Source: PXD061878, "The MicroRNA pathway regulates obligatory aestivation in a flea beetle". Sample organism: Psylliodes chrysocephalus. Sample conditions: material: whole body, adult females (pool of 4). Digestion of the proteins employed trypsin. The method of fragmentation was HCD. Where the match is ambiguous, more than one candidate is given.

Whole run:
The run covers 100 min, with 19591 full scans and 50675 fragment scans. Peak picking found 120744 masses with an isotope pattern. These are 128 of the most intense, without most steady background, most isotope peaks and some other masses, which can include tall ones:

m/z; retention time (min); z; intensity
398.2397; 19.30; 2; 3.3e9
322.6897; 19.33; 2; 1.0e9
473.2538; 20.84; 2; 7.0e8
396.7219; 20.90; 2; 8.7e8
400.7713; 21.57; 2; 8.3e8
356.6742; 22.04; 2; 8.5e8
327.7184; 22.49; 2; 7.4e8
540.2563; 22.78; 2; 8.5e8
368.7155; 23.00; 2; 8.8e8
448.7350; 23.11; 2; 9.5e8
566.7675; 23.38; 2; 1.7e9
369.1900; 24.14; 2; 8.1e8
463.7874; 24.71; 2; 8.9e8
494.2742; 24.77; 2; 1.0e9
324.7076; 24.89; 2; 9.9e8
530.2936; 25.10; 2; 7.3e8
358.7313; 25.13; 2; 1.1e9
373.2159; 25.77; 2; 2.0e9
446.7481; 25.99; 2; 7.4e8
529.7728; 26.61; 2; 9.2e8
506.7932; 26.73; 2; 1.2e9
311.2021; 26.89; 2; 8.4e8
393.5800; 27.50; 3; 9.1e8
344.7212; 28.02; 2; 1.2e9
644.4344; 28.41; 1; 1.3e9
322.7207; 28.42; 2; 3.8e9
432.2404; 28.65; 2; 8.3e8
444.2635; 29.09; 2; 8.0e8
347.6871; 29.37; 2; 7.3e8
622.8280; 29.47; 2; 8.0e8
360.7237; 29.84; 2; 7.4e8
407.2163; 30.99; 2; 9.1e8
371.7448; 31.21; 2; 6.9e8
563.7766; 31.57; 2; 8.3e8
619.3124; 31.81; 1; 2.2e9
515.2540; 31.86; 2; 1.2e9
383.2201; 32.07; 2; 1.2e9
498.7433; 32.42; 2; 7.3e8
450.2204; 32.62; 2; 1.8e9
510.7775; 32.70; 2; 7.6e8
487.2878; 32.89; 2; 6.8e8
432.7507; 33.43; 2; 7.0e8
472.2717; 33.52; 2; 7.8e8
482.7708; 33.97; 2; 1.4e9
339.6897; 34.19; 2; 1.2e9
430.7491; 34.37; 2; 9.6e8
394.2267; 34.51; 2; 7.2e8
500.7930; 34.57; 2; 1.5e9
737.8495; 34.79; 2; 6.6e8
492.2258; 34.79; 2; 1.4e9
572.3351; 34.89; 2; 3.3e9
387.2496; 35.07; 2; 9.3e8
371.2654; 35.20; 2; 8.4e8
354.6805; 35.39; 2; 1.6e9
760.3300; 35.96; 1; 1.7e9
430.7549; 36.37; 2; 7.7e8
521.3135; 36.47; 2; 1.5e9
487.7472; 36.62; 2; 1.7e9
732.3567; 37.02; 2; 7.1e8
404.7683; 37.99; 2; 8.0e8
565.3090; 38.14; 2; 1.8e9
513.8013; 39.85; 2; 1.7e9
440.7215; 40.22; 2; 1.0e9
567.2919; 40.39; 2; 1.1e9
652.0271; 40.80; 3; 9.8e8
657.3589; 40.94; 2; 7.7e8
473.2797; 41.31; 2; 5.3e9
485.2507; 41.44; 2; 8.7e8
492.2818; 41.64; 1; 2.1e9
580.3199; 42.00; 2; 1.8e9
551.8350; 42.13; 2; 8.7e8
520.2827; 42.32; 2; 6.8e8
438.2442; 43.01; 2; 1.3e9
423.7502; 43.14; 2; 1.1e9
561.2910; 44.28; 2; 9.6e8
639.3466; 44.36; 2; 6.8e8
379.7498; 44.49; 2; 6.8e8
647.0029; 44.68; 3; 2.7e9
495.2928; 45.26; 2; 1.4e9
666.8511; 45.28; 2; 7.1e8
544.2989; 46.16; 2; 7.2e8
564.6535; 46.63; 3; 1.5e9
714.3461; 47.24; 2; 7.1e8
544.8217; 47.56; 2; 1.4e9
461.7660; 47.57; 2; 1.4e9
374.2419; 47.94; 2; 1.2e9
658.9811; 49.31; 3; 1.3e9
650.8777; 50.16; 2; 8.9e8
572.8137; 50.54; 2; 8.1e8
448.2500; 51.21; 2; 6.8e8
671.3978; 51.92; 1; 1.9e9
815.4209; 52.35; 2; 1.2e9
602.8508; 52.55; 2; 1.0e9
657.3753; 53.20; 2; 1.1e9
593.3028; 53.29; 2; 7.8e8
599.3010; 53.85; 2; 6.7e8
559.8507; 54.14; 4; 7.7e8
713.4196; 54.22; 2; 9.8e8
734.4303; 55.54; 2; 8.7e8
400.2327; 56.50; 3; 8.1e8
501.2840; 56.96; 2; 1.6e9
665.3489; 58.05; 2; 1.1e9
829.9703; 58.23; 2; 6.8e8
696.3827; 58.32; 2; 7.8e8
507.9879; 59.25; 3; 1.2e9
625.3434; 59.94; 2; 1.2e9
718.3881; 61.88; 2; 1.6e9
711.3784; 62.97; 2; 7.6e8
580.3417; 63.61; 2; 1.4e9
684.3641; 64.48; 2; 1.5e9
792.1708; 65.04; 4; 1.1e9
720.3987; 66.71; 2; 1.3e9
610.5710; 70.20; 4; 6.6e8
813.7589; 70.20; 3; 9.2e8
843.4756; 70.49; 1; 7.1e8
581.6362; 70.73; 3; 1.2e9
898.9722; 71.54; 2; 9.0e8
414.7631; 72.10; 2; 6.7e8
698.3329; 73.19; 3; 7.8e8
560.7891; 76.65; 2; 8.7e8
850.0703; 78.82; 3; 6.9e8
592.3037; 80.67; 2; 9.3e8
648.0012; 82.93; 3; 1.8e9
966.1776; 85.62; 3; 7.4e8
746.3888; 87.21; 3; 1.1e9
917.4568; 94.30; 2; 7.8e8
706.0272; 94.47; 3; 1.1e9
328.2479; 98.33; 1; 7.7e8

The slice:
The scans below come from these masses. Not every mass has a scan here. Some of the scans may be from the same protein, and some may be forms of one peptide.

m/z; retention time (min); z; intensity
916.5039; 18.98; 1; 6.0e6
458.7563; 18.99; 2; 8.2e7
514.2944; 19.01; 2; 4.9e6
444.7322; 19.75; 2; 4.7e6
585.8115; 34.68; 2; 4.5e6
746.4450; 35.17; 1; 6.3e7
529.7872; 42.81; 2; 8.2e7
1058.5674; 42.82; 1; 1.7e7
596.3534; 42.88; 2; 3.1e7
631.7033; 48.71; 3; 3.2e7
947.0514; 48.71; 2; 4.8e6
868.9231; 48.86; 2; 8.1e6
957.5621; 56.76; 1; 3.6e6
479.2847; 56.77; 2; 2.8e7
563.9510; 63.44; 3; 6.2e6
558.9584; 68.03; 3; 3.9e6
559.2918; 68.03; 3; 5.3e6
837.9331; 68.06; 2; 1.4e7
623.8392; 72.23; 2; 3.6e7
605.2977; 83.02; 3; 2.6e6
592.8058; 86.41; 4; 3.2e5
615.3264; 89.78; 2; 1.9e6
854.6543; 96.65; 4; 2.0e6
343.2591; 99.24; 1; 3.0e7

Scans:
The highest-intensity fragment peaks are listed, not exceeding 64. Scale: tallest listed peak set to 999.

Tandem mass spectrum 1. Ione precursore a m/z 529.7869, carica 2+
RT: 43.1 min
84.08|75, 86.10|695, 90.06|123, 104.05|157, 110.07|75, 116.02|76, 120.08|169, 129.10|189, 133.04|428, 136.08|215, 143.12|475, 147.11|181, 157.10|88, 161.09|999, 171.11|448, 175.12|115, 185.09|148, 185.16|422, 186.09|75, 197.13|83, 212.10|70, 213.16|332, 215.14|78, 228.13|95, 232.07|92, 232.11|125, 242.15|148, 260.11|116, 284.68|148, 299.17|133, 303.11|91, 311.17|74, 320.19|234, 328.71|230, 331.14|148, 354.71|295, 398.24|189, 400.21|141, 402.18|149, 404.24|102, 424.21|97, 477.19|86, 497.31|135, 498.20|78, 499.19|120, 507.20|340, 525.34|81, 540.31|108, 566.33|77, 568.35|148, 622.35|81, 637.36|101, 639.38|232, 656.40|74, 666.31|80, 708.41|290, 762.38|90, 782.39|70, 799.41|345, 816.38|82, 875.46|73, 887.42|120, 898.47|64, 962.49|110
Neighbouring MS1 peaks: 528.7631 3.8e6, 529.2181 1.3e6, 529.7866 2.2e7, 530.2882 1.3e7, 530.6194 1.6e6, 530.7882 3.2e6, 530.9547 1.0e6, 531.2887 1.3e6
Annotation: y_1 +A (90.06), y_2 +A (161.09), b_2 +VL (213.16), b_4 +GQ (398.24), b_5 +V (497.31), b_6 +A (568.35), b_7 +A (639.38), b_8 +C(cam) (799.41), y_3-H2O (242.15), y_4-H2O (402.18), b_7-NH3 (622.35), b_8-NH3 (782.39), a_2 (185.16), internal LGQ (299.17), internal AAC(cam) (303.11), internal AC(cam)V (331.14), immonium L/I (86.10), immonium C(cam) (133.04)
Top candidate: VLGQVAAC(cam)VAA (near certain, 99%)

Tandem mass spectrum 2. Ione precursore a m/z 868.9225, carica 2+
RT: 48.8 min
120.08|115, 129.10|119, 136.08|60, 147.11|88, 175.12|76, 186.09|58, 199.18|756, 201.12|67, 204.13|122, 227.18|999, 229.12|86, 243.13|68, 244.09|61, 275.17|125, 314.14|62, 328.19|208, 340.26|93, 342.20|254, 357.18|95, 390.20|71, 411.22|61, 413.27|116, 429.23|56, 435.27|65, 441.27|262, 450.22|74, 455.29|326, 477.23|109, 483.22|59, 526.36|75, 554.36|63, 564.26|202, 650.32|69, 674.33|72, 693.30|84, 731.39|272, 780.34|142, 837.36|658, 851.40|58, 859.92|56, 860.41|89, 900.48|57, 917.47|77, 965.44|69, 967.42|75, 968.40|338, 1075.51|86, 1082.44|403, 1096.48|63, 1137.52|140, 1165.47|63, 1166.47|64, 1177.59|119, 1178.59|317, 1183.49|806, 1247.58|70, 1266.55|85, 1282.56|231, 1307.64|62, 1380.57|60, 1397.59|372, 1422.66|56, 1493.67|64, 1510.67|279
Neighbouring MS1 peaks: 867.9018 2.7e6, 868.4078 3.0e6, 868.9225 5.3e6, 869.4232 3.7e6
Annotation: y_1 +K (147.11), y_2 +G (204.13), y_3 +A (275.17), y_4 +D (390.20), y_5 +S (477.23), y_6 +S (564.26), y_7 +E (693.30), y_8 +S (780.34), y_9 +G (837.36), y_10 +M (968.40), y_11 +N (1082.44), y_12 +T (1183.49), y_13 +V (1282.56), y_14 +D (1397.59), y_15 +L (1510.67), b_2 +IL (227.18), b_3 +L (340.26), b_4 +D (455.29), b_5 +V (554.36), y_1-H2O (129.10), y_12-H2O (1165.47), y_12-NH3 (1166.47), y_14-NH3 (1380.57), a_2 (199.18), a_5 (526.36), prec-H2O++ (859.92), prec-NH3++ (860.41), internal VT (201.12), internal LD (229.12), internal DAG (244.09), internal LDV (328.19), internal LLD (342.20), internal LDVT (429.23), internal LLDV (441.27)
Top candidate: ILLDVTNMGSESSDAGK (near certain, 99%)
Probably co-isolated: GHLDNISNNMFITATNADNGELNK [z=3] - b_8 (851.40), b_9 (965.44), b_10 (1096.48), y_12 (1247.58)

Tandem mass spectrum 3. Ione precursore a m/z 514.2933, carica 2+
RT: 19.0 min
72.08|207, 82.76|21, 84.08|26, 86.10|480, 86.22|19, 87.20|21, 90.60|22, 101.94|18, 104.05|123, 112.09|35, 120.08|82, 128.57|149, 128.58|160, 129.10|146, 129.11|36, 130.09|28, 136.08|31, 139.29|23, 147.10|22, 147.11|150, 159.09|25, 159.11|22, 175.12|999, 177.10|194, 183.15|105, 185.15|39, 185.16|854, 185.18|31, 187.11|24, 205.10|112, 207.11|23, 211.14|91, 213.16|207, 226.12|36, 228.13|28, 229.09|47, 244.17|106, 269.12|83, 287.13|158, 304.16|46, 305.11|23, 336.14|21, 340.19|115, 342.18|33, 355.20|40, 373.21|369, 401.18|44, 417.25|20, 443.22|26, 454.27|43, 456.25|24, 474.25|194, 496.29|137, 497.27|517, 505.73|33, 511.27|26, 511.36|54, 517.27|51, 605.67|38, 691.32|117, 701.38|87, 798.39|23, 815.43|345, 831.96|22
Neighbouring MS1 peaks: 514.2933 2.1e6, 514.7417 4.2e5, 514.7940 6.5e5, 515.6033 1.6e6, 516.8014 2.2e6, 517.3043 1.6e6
Annotation: y_1 +K (147.11), y_3 +PE (373.21), y_4 +T (474.25), y_6 +NI (701.38), y_7 +N (815.43), b_2 +VI (213.16), y_1-H2O (129.10), y_1-NH3 (130.09), y_3-H2O (355.20), y_7-NH3 (798.39), a_2 (185.16), internal IN (228.13), internal NN (229.09), internal INN (342.18), internal NNIT (443.22), immonium V (72.08), immonium K-NH3 (84.08), immonium L/I (86.10)
Top candidate: VINNITPEK (very likely, 95%)

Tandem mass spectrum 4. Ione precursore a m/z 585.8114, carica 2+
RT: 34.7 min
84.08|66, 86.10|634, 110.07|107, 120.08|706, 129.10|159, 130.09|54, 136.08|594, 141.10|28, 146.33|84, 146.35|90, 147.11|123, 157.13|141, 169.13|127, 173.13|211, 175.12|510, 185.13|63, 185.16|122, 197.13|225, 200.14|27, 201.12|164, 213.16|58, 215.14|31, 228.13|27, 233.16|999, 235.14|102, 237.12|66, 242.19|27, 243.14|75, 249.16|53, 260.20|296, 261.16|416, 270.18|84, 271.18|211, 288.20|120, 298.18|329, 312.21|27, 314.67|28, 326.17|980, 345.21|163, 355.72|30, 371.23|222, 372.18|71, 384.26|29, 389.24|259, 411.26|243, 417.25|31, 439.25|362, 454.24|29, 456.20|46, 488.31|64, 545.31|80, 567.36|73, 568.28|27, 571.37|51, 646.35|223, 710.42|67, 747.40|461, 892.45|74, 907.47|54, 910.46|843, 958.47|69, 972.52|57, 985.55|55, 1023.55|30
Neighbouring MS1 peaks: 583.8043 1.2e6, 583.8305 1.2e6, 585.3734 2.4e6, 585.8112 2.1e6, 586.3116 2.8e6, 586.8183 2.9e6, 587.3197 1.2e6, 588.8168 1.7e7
Annotation: y_1 +R (175.12), y_2 +L (288.20), y_3 +E (417.25), y_4 +Q (545.31), y_5 +T (646.35), y_6 +T (747.40), y_7 +Y (910.46), y_8 +L (1023.55), b_2 +FL (261.16), y_2-NH3 (271.18), y_5-H2O++ (314.67), y_7-H2O (892.45), a_2 (233.16), internal EL-CO (215.14), internal EL (243.14), immonium L/I (86.10), immonium F (120.08), immonium Y (136.08)
Top candidate: FLYTTQELR (near certain, 99%)

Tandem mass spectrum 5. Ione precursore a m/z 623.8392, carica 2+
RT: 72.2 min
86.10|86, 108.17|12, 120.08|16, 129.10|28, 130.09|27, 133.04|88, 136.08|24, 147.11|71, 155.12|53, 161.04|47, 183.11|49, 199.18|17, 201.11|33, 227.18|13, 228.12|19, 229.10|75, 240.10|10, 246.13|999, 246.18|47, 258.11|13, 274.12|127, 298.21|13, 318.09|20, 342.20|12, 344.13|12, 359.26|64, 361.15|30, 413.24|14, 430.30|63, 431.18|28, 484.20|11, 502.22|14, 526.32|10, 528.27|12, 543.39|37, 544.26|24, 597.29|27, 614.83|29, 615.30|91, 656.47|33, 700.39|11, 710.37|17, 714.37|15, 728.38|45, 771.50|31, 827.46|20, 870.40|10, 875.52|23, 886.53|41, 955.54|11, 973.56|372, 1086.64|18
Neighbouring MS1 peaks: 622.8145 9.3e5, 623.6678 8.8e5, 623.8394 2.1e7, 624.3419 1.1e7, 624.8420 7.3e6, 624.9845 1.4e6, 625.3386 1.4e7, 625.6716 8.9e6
Annotation: y_1 +K (147.11), y_2 +V (246.18), y_3 +L (359.26), y_4 +A (430.30), y_5 +L (543.39), y_6 +L (656.47), y_7 +D (771.50), y_8 +D (886.53), y_9 +S (973.56), y_10 +I (1086.64), b_2 +C(cam)I (274.12), b_3 +S (361.15), y_1-H2O (129.10), y_1-NH3 (130.09), y_9-H2O (955.54), b_8-H2O (870.40), a_1 (133.04), a_2 (246.13), prec-H2O++ (614.83), internal LL-CO (199.18), internal LL (227.18), internal LLA (298.21), internal SDD (318.09), internal DLL (342.20), internal DLLA (413.24), internal ISDD (431.18), immonium L/I (86.10)
Top candidate: C(cam)ISDDLLALVK (near certain, 99%)

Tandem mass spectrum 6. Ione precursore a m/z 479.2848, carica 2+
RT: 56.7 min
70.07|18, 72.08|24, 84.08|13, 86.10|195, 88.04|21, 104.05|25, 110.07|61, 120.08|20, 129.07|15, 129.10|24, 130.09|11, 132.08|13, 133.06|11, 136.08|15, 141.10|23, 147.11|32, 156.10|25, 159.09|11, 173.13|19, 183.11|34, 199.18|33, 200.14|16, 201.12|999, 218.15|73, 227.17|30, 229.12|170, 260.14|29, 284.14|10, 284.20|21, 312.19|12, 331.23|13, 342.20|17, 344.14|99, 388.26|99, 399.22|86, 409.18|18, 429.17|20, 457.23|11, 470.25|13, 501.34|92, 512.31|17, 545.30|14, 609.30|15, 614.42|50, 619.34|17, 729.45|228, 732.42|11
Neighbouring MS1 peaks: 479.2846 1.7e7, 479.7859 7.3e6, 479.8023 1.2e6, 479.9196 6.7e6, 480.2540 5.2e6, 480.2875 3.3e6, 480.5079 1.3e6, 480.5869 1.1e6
Annotation: y_1 +K (147.11), y_2 +A (218.15), y_3 +I (331.23), y_4 +G (388.26), y_5 +I (501.34), y_6 +I (614.42), y_7 +D (729.45), b_2 +DI (229.12), b_3 +D (344.14), b_4 +I (457.23), y_1-H2O (129.10), y_1-NH3 (130.09), y_2-H2O (200.14), a_1 (88.04), a_2 (201.12), internal II-CO (199.18), internal II (227.17), internal IIG (284.20), internal IDI (342.20), internal DIIG (399.22), immonium K-NH3 (84.08), immonium L/I (86.10)
Top candidate: DIDIIGIAK (near certain, 99%)

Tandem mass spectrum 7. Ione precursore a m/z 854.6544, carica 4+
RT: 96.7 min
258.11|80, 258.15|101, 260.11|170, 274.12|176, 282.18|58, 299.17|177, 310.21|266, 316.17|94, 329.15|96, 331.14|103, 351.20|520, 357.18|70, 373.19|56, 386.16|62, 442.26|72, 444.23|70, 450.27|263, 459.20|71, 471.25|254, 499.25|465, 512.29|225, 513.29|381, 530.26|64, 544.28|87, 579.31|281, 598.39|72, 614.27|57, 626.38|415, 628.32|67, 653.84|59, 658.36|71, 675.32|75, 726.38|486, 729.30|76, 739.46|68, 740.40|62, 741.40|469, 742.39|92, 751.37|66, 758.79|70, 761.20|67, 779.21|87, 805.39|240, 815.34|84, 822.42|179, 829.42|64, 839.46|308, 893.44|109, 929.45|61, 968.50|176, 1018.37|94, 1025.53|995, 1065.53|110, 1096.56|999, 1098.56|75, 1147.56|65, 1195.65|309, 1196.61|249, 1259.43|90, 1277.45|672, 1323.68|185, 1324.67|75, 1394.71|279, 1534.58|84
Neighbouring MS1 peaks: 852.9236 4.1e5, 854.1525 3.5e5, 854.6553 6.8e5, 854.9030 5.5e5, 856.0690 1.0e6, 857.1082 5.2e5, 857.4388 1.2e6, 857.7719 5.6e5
Annotation: y_3 +FGK (351.20), y_4 +V (450.27), y_5 +E (579.31), y_6 +F (726.38), y_7 +L (839.46), y_8 +E (968.50), y_9 +G (1025.53), y_10 +A (1096.56), y_11 +V (1195.65), y_12 +Q (1323.68), y_13 +A (1394.71), b_4 (329.15), b_5 +G (386.16), b_6 +I (499.25), b_7 +D (614.27), b_8 +D (729.30), b_10 +C(cam)E (1018.37), b_13 +GSD (1277.45), b_16 +LSG (1534.58), y_12-NH3++ (653.84), b_13-H2O (1259.43), a_6 (471.25), internal AAD (258.11), internal LSG (258.15), internal C(cam)V (260.11), internal LC(cam) (274.12), internal VAQ (299.17), internal C(cam)VA (331.14), internal ADGI (357.18), internal LC(cam)V (373.19), internal GLLC(cam) (444.23), internal C(cam)VAQ (459.20)
Top candidate: AAADGIDDC(cam)EGSDLSGLLC(cam)VAQVAGELFEVFGK isolated at M+2 (near certain, 99%)

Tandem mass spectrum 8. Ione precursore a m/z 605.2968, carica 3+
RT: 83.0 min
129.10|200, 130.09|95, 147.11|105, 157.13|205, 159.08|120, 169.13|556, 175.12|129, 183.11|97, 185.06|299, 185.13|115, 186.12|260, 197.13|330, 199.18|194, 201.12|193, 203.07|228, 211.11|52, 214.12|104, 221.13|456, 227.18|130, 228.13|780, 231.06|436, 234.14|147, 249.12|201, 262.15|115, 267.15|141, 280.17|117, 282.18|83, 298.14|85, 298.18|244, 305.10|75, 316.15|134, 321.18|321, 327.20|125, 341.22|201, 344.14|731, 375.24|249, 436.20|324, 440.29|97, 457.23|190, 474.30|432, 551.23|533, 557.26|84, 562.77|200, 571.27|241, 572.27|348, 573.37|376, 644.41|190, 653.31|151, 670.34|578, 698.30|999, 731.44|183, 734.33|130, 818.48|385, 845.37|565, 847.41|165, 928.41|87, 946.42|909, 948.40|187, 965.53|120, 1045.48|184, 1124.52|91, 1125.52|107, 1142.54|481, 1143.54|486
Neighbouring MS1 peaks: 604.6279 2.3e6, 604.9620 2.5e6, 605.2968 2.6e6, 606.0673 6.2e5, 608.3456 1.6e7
Annotation: y_1 +K (147.11), y_2 +S (234.14), y_3 +S (321.18), y_4 +D (436.20), y_5 +D (551.23), y_6 +F (698.30), y_7 +F (845.37), y_8 +T (946.42), y_9 +V (1045.48), y_10 +P (1142.54), b_2 +DD (231.06), b_3 +I (344.14), b_4 +L (457.23), b_5 +N (571.27), b_6 +V (670.34), y_1-H2O (129.10), y_1-NH3 (130.09), y_8-H2O (928.41), y_10-H2O (1124.52), y_10-H2O++ (562.77), b_6-NH3 (653.31), a_2 (203.07), a_3 (316.15), internal VP-CO (169.13), internal VT-H2O (183.11), internal NV-CO (186.12), internal VP (197.13), internal IL-CO (199.18), internal VT (201.12), internal NV (214.12), internal TF-CO (221.13), internal IL (227.18), internal LN (228.13), internal TF (249.12), internal PVT-H2O (280.17), internal PVT (298.18), internal LNV (327.20), internal ILN (341.22), internal ILNV (440.29), b_5 isotope (572.27), y_10-H2O isotope (1125.52), y_10 isotope (1143.54)
Top candidate: DDILNVPVTFFDDSSK isolated at M+2 (near certain, 99%)

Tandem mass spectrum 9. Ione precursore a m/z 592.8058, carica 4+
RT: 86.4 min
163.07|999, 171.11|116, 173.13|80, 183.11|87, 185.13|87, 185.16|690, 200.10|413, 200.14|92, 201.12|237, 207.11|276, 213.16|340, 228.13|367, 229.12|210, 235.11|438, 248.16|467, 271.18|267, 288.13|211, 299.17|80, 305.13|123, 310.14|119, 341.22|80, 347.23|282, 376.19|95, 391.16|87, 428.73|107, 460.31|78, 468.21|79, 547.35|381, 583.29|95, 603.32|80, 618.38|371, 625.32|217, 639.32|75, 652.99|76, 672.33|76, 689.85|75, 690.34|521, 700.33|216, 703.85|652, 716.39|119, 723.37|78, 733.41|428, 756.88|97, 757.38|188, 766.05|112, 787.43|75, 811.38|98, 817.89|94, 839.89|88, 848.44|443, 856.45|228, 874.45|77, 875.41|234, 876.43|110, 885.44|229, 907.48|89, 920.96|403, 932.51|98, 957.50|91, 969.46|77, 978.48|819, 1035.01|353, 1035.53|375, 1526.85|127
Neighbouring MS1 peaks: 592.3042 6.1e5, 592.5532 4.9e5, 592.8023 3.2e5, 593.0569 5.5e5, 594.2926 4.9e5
Annotation: no ion series assigned
Top candidate: no peptide assigned

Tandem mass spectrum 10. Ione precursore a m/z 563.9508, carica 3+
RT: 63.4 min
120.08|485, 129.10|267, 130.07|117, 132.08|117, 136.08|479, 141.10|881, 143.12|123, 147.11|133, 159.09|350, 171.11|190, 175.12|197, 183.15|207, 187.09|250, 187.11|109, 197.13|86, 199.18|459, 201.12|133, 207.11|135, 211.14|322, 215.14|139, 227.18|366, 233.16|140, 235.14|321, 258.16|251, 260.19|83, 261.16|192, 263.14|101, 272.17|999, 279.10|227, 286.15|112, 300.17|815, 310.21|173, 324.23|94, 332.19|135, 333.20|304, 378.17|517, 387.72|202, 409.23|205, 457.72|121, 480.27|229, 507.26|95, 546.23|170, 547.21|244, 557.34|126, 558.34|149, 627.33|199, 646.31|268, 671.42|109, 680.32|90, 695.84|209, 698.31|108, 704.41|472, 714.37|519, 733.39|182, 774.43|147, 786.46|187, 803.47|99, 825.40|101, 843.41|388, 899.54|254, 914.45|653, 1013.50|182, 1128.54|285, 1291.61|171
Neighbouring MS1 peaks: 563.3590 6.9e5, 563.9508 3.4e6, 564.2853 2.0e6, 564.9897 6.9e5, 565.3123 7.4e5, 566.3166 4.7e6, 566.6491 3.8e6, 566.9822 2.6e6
Annotation: y_1 +R (175.12), y_2 +P (272.17), y_3 +H (409.23), y_4 +A (480.27), y_5 +F (627.33), y_6 +S (714.37), y_7 +E (843.41), y_8 +A (914.45), y_8++ (457.72), y_9++ +V (507.26), y_10 +D (1128.54), y_11 +Y (1291.61), y_11++ (646.31), y_12++ +V (695.84), b_2 +IW (300.17), y_7-H2O (825.40), internal VA-CO (143.12), internal VA (171.11), internal VY-CO (235.14), internal VY (263.14), internal YD (279.10), internal VYD (378.17), immonium F (120.08), immonium Y (136.08), immonium W (159.09)
Top candidate: IWVYDVAESFAHPR (near certain, 99%)

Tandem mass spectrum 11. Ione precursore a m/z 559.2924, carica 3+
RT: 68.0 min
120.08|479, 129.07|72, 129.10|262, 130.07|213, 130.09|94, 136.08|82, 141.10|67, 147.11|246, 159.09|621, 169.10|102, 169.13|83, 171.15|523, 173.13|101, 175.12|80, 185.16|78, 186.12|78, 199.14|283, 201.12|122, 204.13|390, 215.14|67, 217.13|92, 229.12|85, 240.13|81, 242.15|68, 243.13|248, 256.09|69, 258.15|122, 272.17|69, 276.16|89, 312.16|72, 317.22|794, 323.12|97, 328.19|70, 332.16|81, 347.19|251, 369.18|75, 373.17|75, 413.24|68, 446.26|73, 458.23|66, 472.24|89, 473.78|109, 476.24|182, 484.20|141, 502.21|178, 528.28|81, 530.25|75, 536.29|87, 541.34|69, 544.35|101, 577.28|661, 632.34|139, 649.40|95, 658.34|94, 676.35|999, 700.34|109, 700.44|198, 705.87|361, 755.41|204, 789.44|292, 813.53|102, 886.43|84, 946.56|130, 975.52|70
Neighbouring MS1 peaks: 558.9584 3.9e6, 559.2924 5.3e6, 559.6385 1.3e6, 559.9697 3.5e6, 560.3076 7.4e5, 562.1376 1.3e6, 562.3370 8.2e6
Annotation: y_1 +K (147.11), y_2 +E (276.16), y_3 +A (347.19), y_4 +E (476.24), y_5 +T (577.28), y_6 +V (676.35), y_7 +L (789.44), y_8 +W (975.52), b_2 +VV (199.14), b_3 +E (328.19), b_5 +GS (472.24), b_8 +LDW (886.43), y_1-H2O (129.10), y_1-NH3 (130.09), y_2-H2O (258.15), y_4-H2O (458.23), y_6-H2O (658.34), a_2 (171.15), internal SL-CO (173.13), internal SL (201.12), internal VE (229.12), internal VEGS (373.17), internal LDWL (528.28), immonium W (159.09)
Top candidate: VVEGSLDWLVTEAEK isolated at M+1 (near certain, 99%)

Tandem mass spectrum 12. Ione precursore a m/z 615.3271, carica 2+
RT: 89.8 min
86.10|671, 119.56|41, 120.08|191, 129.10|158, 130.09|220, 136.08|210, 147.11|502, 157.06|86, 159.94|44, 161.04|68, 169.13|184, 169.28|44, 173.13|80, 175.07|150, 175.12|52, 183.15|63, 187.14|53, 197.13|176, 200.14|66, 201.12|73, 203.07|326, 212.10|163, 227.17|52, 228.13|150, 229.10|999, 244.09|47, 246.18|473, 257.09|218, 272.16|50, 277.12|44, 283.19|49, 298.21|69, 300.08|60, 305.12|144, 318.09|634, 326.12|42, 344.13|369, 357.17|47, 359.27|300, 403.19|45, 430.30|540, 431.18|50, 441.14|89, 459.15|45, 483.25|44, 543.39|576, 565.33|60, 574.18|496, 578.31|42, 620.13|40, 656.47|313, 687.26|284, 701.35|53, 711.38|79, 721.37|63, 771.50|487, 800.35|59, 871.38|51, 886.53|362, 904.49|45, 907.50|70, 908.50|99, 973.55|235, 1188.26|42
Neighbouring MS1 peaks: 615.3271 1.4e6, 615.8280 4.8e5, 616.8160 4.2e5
Compared with scan 5, the neutral mass is about 17.02 Da lighter. Recurring here: that scan's y_2, y_3, y_4, y_5, y_6, y_7, y_8 and y_9. Shifted by that mass: that scan's b_2 to 257.09, b_3 to 344.13.
Annotation: y_1 +K (147.11), y_2 +V (246.18), y_3 +L (359.27), y_4 +A (430.30), y_5 +L (543.39), y_6 +L (656.47), y_7 +D (771.50), y_8 +D (886.53), y_9 +S (973.55), b_2 +C(pyrocam)I (257.09), b_3 +S (344.13), b_4 +D (459.15), b_5 +D (574.18), b_6 +L (687.26), b_7 +L (800.35), b_8 +A (871.38), y_1-H2O (129.10), y_1-NH3 (130.09), b_3-H2O (326.12), b_4-H2O (441.14), a_2 (229.10), internal IS-CO (173.13), internal SD-CO (175.07), internal IS (201.12), internal SD (203.07), internal LL (227.17), internal LLA (298.21), internal SDD-H2O (300.08), internal SDD (318.09), internal ISDD (431.18), immonium L/I (86.10)
Top candidate: C(pyrocam)ISDDLLALVK (likely, 75%)

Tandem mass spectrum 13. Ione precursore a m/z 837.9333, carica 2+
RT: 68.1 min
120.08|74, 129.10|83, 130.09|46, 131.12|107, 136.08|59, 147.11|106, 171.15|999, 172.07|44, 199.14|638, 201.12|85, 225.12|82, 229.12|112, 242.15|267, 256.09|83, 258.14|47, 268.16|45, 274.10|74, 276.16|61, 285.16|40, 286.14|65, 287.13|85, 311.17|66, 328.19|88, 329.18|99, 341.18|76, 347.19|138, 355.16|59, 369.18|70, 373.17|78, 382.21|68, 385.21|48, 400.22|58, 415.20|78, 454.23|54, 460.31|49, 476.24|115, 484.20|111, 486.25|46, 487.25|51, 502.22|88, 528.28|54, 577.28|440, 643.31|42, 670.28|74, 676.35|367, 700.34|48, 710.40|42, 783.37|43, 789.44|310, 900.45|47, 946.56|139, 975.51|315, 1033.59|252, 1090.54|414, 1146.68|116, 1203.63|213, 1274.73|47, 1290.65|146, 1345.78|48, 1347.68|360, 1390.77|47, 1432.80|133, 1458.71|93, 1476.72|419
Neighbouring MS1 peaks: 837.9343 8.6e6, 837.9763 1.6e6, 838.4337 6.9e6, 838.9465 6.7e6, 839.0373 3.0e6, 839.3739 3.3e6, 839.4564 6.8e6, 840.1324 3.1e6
Annotation: y_1 +K (147.11), y_2 +E (276.16), y_3 +A (347.19), y_4 +E (476.24), y_5 +T (577.28), y_6 +V (676.35), y_7 +L (789.44), y_8 +W (975.51), y_9 +D (1090.54), y_10 +L (1203.63), y_11 +S (1290.65), y_12 +G (1347.68), y_13 +E (1476.72), b_2 +VV (199.14), b_3 +E (328.19), b_4 +G (385.21), y_1-H2O (129.10), y_1-NH3 (130.09), y_2-H2O (258.14), y_3-H2O (329.18), y_13-H2O (1458.71), b_5-H2O (454.23), a_2 (171.15), internal SL (201.12), internal VE (229.12), internal EGS-H2O (256.09), internal EGS (274.10), internal VEG (286.14), internal VEGS (373.17), internal LDW (415.20), internal LDWL (528.28)
Top candidate: VVEGSLDWLVTEAEK (near certain, 99%)

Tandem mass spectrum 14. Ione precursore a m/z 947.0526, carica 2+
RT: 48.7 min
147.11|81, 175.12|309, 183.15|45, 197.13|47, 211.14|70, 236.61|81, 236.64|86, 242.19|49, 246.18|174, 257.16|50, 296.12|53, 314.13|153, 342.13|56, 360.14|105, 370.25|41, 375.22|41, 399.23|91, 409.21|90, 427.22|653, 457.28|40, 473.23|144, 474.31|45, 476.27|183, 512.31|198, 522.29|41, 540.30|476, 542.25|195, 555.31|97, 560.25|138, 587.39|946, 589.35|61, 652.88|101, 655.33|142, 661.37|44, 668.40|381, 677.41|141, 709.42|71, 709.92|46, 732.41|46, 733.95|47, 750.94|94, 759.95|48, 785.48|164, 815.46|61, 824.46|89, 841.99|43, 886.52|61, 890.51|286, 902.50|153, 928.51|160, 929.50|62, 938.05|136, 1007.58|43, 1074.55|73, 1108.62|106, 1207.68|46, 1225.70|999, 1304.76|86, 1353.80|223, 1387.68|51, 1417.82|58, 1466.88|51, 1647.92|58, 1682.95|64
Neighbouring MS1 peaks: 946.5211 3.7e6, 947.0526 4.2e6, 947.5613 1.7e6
Annotation: y_1 +K (147.11), y_2 +V (246.18), y_3 +E (375.22), y_4 +T (476.27), y_5 +I (589.35), y_7 +PV (785.48), y_8 +T (886.52), y_11 +PEL (1225.70), y_12 +K (1353.80), y_12++ (677.41), y_13 +I (1466.88), y_13++ (733.95), y_15 +SE (1682.95), y_15++ (841.99), y_16++ +P (890.51), b_2 +IP (211.14), b_4 +SE (427.22), b_5 +I (540.30), b_6 +K (668.40), b_9 +PEL (1007.58), b_10 +T (1108.62), b_12 +PV (1304.76), b_12++ (652.88), b_13 +I (1417.82), b_13++ (709.42), b_14++ +T (759.95), b_15 +E (1647.92), b_15++ (824.46), y_11-H2O (1207.68), b_4-H2O (409.21), b_5-H2O (522.29), b_14-H2O++ (750.94), b_15-H2O++ (815.46), a_2 (183.15), a_4 (399.23), a_5 (512.31), prec-H2O++ (938.05), internal PV (197.13), internal IK (242.19), internal PSE-H2O (296.12), internal PSE (314.13), internal PSEIK (555.31)
Top candidate: IPSEIKPELTPVITEVK (near certain, 99%)

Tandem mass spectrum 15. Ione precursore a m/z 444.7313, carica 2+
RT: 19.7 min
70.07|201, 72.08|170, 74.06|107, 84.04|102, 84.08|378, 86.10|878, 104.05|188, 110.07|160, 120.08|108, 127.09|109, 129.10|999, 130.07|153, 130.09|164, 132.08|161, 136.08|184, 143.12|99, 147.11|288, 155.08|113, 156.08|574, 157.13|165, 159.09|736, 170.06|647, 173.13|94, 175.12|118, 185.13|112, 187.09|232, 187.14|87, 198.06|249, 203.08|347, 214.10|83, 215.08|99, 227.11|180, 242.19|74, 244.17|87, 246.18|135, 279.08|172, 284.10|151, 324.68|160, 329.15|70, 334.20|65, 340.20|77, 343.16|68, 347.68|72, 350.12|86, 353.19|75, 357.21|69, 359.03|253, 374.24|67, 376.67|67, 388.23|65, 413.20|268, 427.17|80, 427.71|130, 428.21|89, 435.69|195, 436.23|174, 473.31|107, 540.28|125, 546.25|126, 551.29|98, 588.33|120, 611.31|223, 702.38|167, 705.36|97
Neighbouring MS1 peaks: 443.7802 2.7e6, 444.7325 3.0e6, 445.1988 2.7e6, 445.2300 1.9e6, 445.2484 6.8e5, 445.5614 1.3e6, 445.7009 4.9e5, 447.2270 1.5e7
Annotation: y_1 +K (147.11), y_2 +V (246.18), y_3 +Q (374.24), y_4 +V (473.31), y_5 +D (588.33), y_6 +N (702.38), y_1-H2O (129.10), y_1-NH3 (130.09), y_3-NH3 (357.21), b_2-NH3 (284.10), immonium V (72.08), immonium Q-NH3 (84.04), immonium K-NH3 (84.08), immonium W (159.09)
Top candidate: WNDVQVK (near certain, 99%)

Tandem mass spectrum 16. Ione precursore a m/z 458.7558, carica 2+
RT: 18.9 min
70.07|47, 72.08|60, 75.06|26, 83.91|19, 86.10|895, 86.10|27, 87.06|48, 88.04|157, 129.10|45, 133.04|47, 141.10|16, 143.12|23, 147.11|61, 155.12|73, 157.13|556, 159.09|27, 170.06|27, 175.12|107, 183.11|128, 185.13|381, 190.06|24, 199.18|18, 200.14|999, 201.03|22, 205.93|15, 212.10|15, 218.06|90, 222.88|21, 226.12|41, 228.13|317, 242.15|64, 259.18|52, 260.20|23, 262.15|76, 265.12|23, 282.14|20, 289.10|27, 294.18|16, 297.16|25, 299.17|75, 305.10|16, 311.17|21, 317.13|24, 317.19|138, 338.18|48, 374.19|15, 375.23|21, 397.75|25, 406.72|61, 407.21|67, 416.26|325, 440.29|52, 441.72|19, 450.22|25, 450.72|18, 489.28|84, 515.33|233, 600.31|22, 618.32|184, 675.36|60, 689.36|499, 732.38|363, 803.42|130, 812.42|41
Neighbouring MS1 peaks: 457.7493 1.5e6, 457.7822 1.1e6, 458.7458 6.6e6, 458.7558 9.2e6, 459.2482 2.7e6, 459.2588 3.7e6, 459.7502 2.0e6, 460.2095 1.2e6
Annotation: y_1 +R (175.12), y_3 +AA (317.19), y_4 +V (416.26), y_5 +V (515.33), y_6 +C(cam) (675.36), y_6++ (338.18), y_7 +G (732.38), y_8 +A (803.42), b_2 +LA (185.13), b_3 +G (242.15), b_6 +C(cam)VV (600.31), a_2 (157.13), internal GC(cam)-CO (190.06), internal GC(cam) (218.06), internal AGC(cam) (289.10), internal GC(cam)V (317.13), immonium V (72.08), immonium L/I (86.10), immonium C(cam) (133.04)
Top candidate: LAGC(cam)VVAAR (near certain, 99%)

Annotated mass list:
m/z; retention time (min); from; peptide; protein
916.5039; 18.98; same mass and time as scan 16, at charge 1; LAGC(cam)VVAAR; Uncharacterized protein (A0A9P0CL25)
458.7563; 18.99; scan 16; LAGC(cam)VVAAR; Uncharacterized protein (A0A9P0CL25)
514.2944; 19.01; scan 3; VINNITPEK; Uncharacterized protein (A0A9P0CL25)
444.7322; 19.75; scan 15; WNDVQVK; Uncharacterized protein (A0A9P0CL25)
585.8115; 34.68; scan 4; FLYTTQELR; Cytoplasmic dynein 1 intermediate chain (A0A9P0CZT1)
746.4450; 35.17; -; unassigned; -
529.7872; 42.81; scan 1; VLGQVAAC(cam)VAA; Uncharacterized protein (A0A9P0CL25)
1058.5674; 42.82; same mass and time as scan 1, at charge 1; VLGQVAAC(cam)VAA; Uncharacterized protein (A0A9P0CL25)
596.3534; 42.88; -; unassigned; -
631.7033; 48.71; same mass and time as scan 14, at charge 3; IPSEIKPELTPVITEVK; Uncharacterized protein (A0A9P0CL25)
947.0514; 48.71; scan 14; IPSEIKPELTPVITEVK; Uncharacterized protein (A0A9P0CL25)
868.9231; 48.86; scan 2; ILLDVTNMGSESSDAGK; Uncharacterized protein (A0A9P0CL25)
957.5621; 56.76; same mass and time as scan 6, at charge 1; DIDIIGIAK; Uncharacterized protein (A0A9P0CL25)
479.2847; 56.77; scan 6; DIDIIGIAK; Uncharacterized protein (A0A9P0CL25)
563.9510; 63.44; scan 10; IWVYDVAESFAHPR; Cytoplasmic dynein 1 intermediate chain (A0A9P0CZT1)
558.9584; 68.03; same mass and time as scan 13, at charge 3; VVEGSLDWLVTEAEK; Uncharacterized protein (A0A9P0CL25)
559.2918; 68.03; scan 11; VVEGSLDWLVTEAEK isolated at M+1; Uncharacterized protein (A0A9P0CL25)
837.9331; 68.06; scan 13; VVEGSLDWLVTEAEK; Uncharacterized protein (A0A9P0CL25)
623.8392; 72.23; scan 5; C(cam)ISDDLLALVK; Uncharacterized protein (A0A9P0CL25)
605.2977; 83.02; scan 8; DDILNVPVTFFDDSSK isolated at M+2; Uncharacterized protein (A0A9P0CL25)
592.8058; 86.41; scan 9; unassigned; -
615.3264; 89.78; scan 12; C(pyrocam)ISDDLLALVK (uncertain); Uncharacterized protein (A0A9P0CL25), if the peptide is right
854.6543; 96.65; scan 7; AAADGIDDC(cam)EGSDLSGLLC(cam)VAQVAGELFEVFGK isolated at M+2; Uncharacterized protein (A0A9P0CL25)
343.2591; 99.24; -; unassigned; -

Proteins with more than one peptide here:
- Scans 1, 2, 3, 5, 6, 7, 8, 11, 13, 14, 15 and 16: 11 peptides of Uncharacterized protein (PSYICH_LOCUS3200, A0A9P0CL25). These scans cover residues 32-40, 45-75, 91-107, 109-144, 162-211 and 235-245 of its 245 residues. Scan 12 may belong here too.
- Scans 4 and 10: 2 peptides of Cytoplasmic dynein 1 intermediate chain (PSYICH_LOCUS11928, A0A9P0CZT1). These scans cover residues 602-615 and 622-630 of its 662 residues.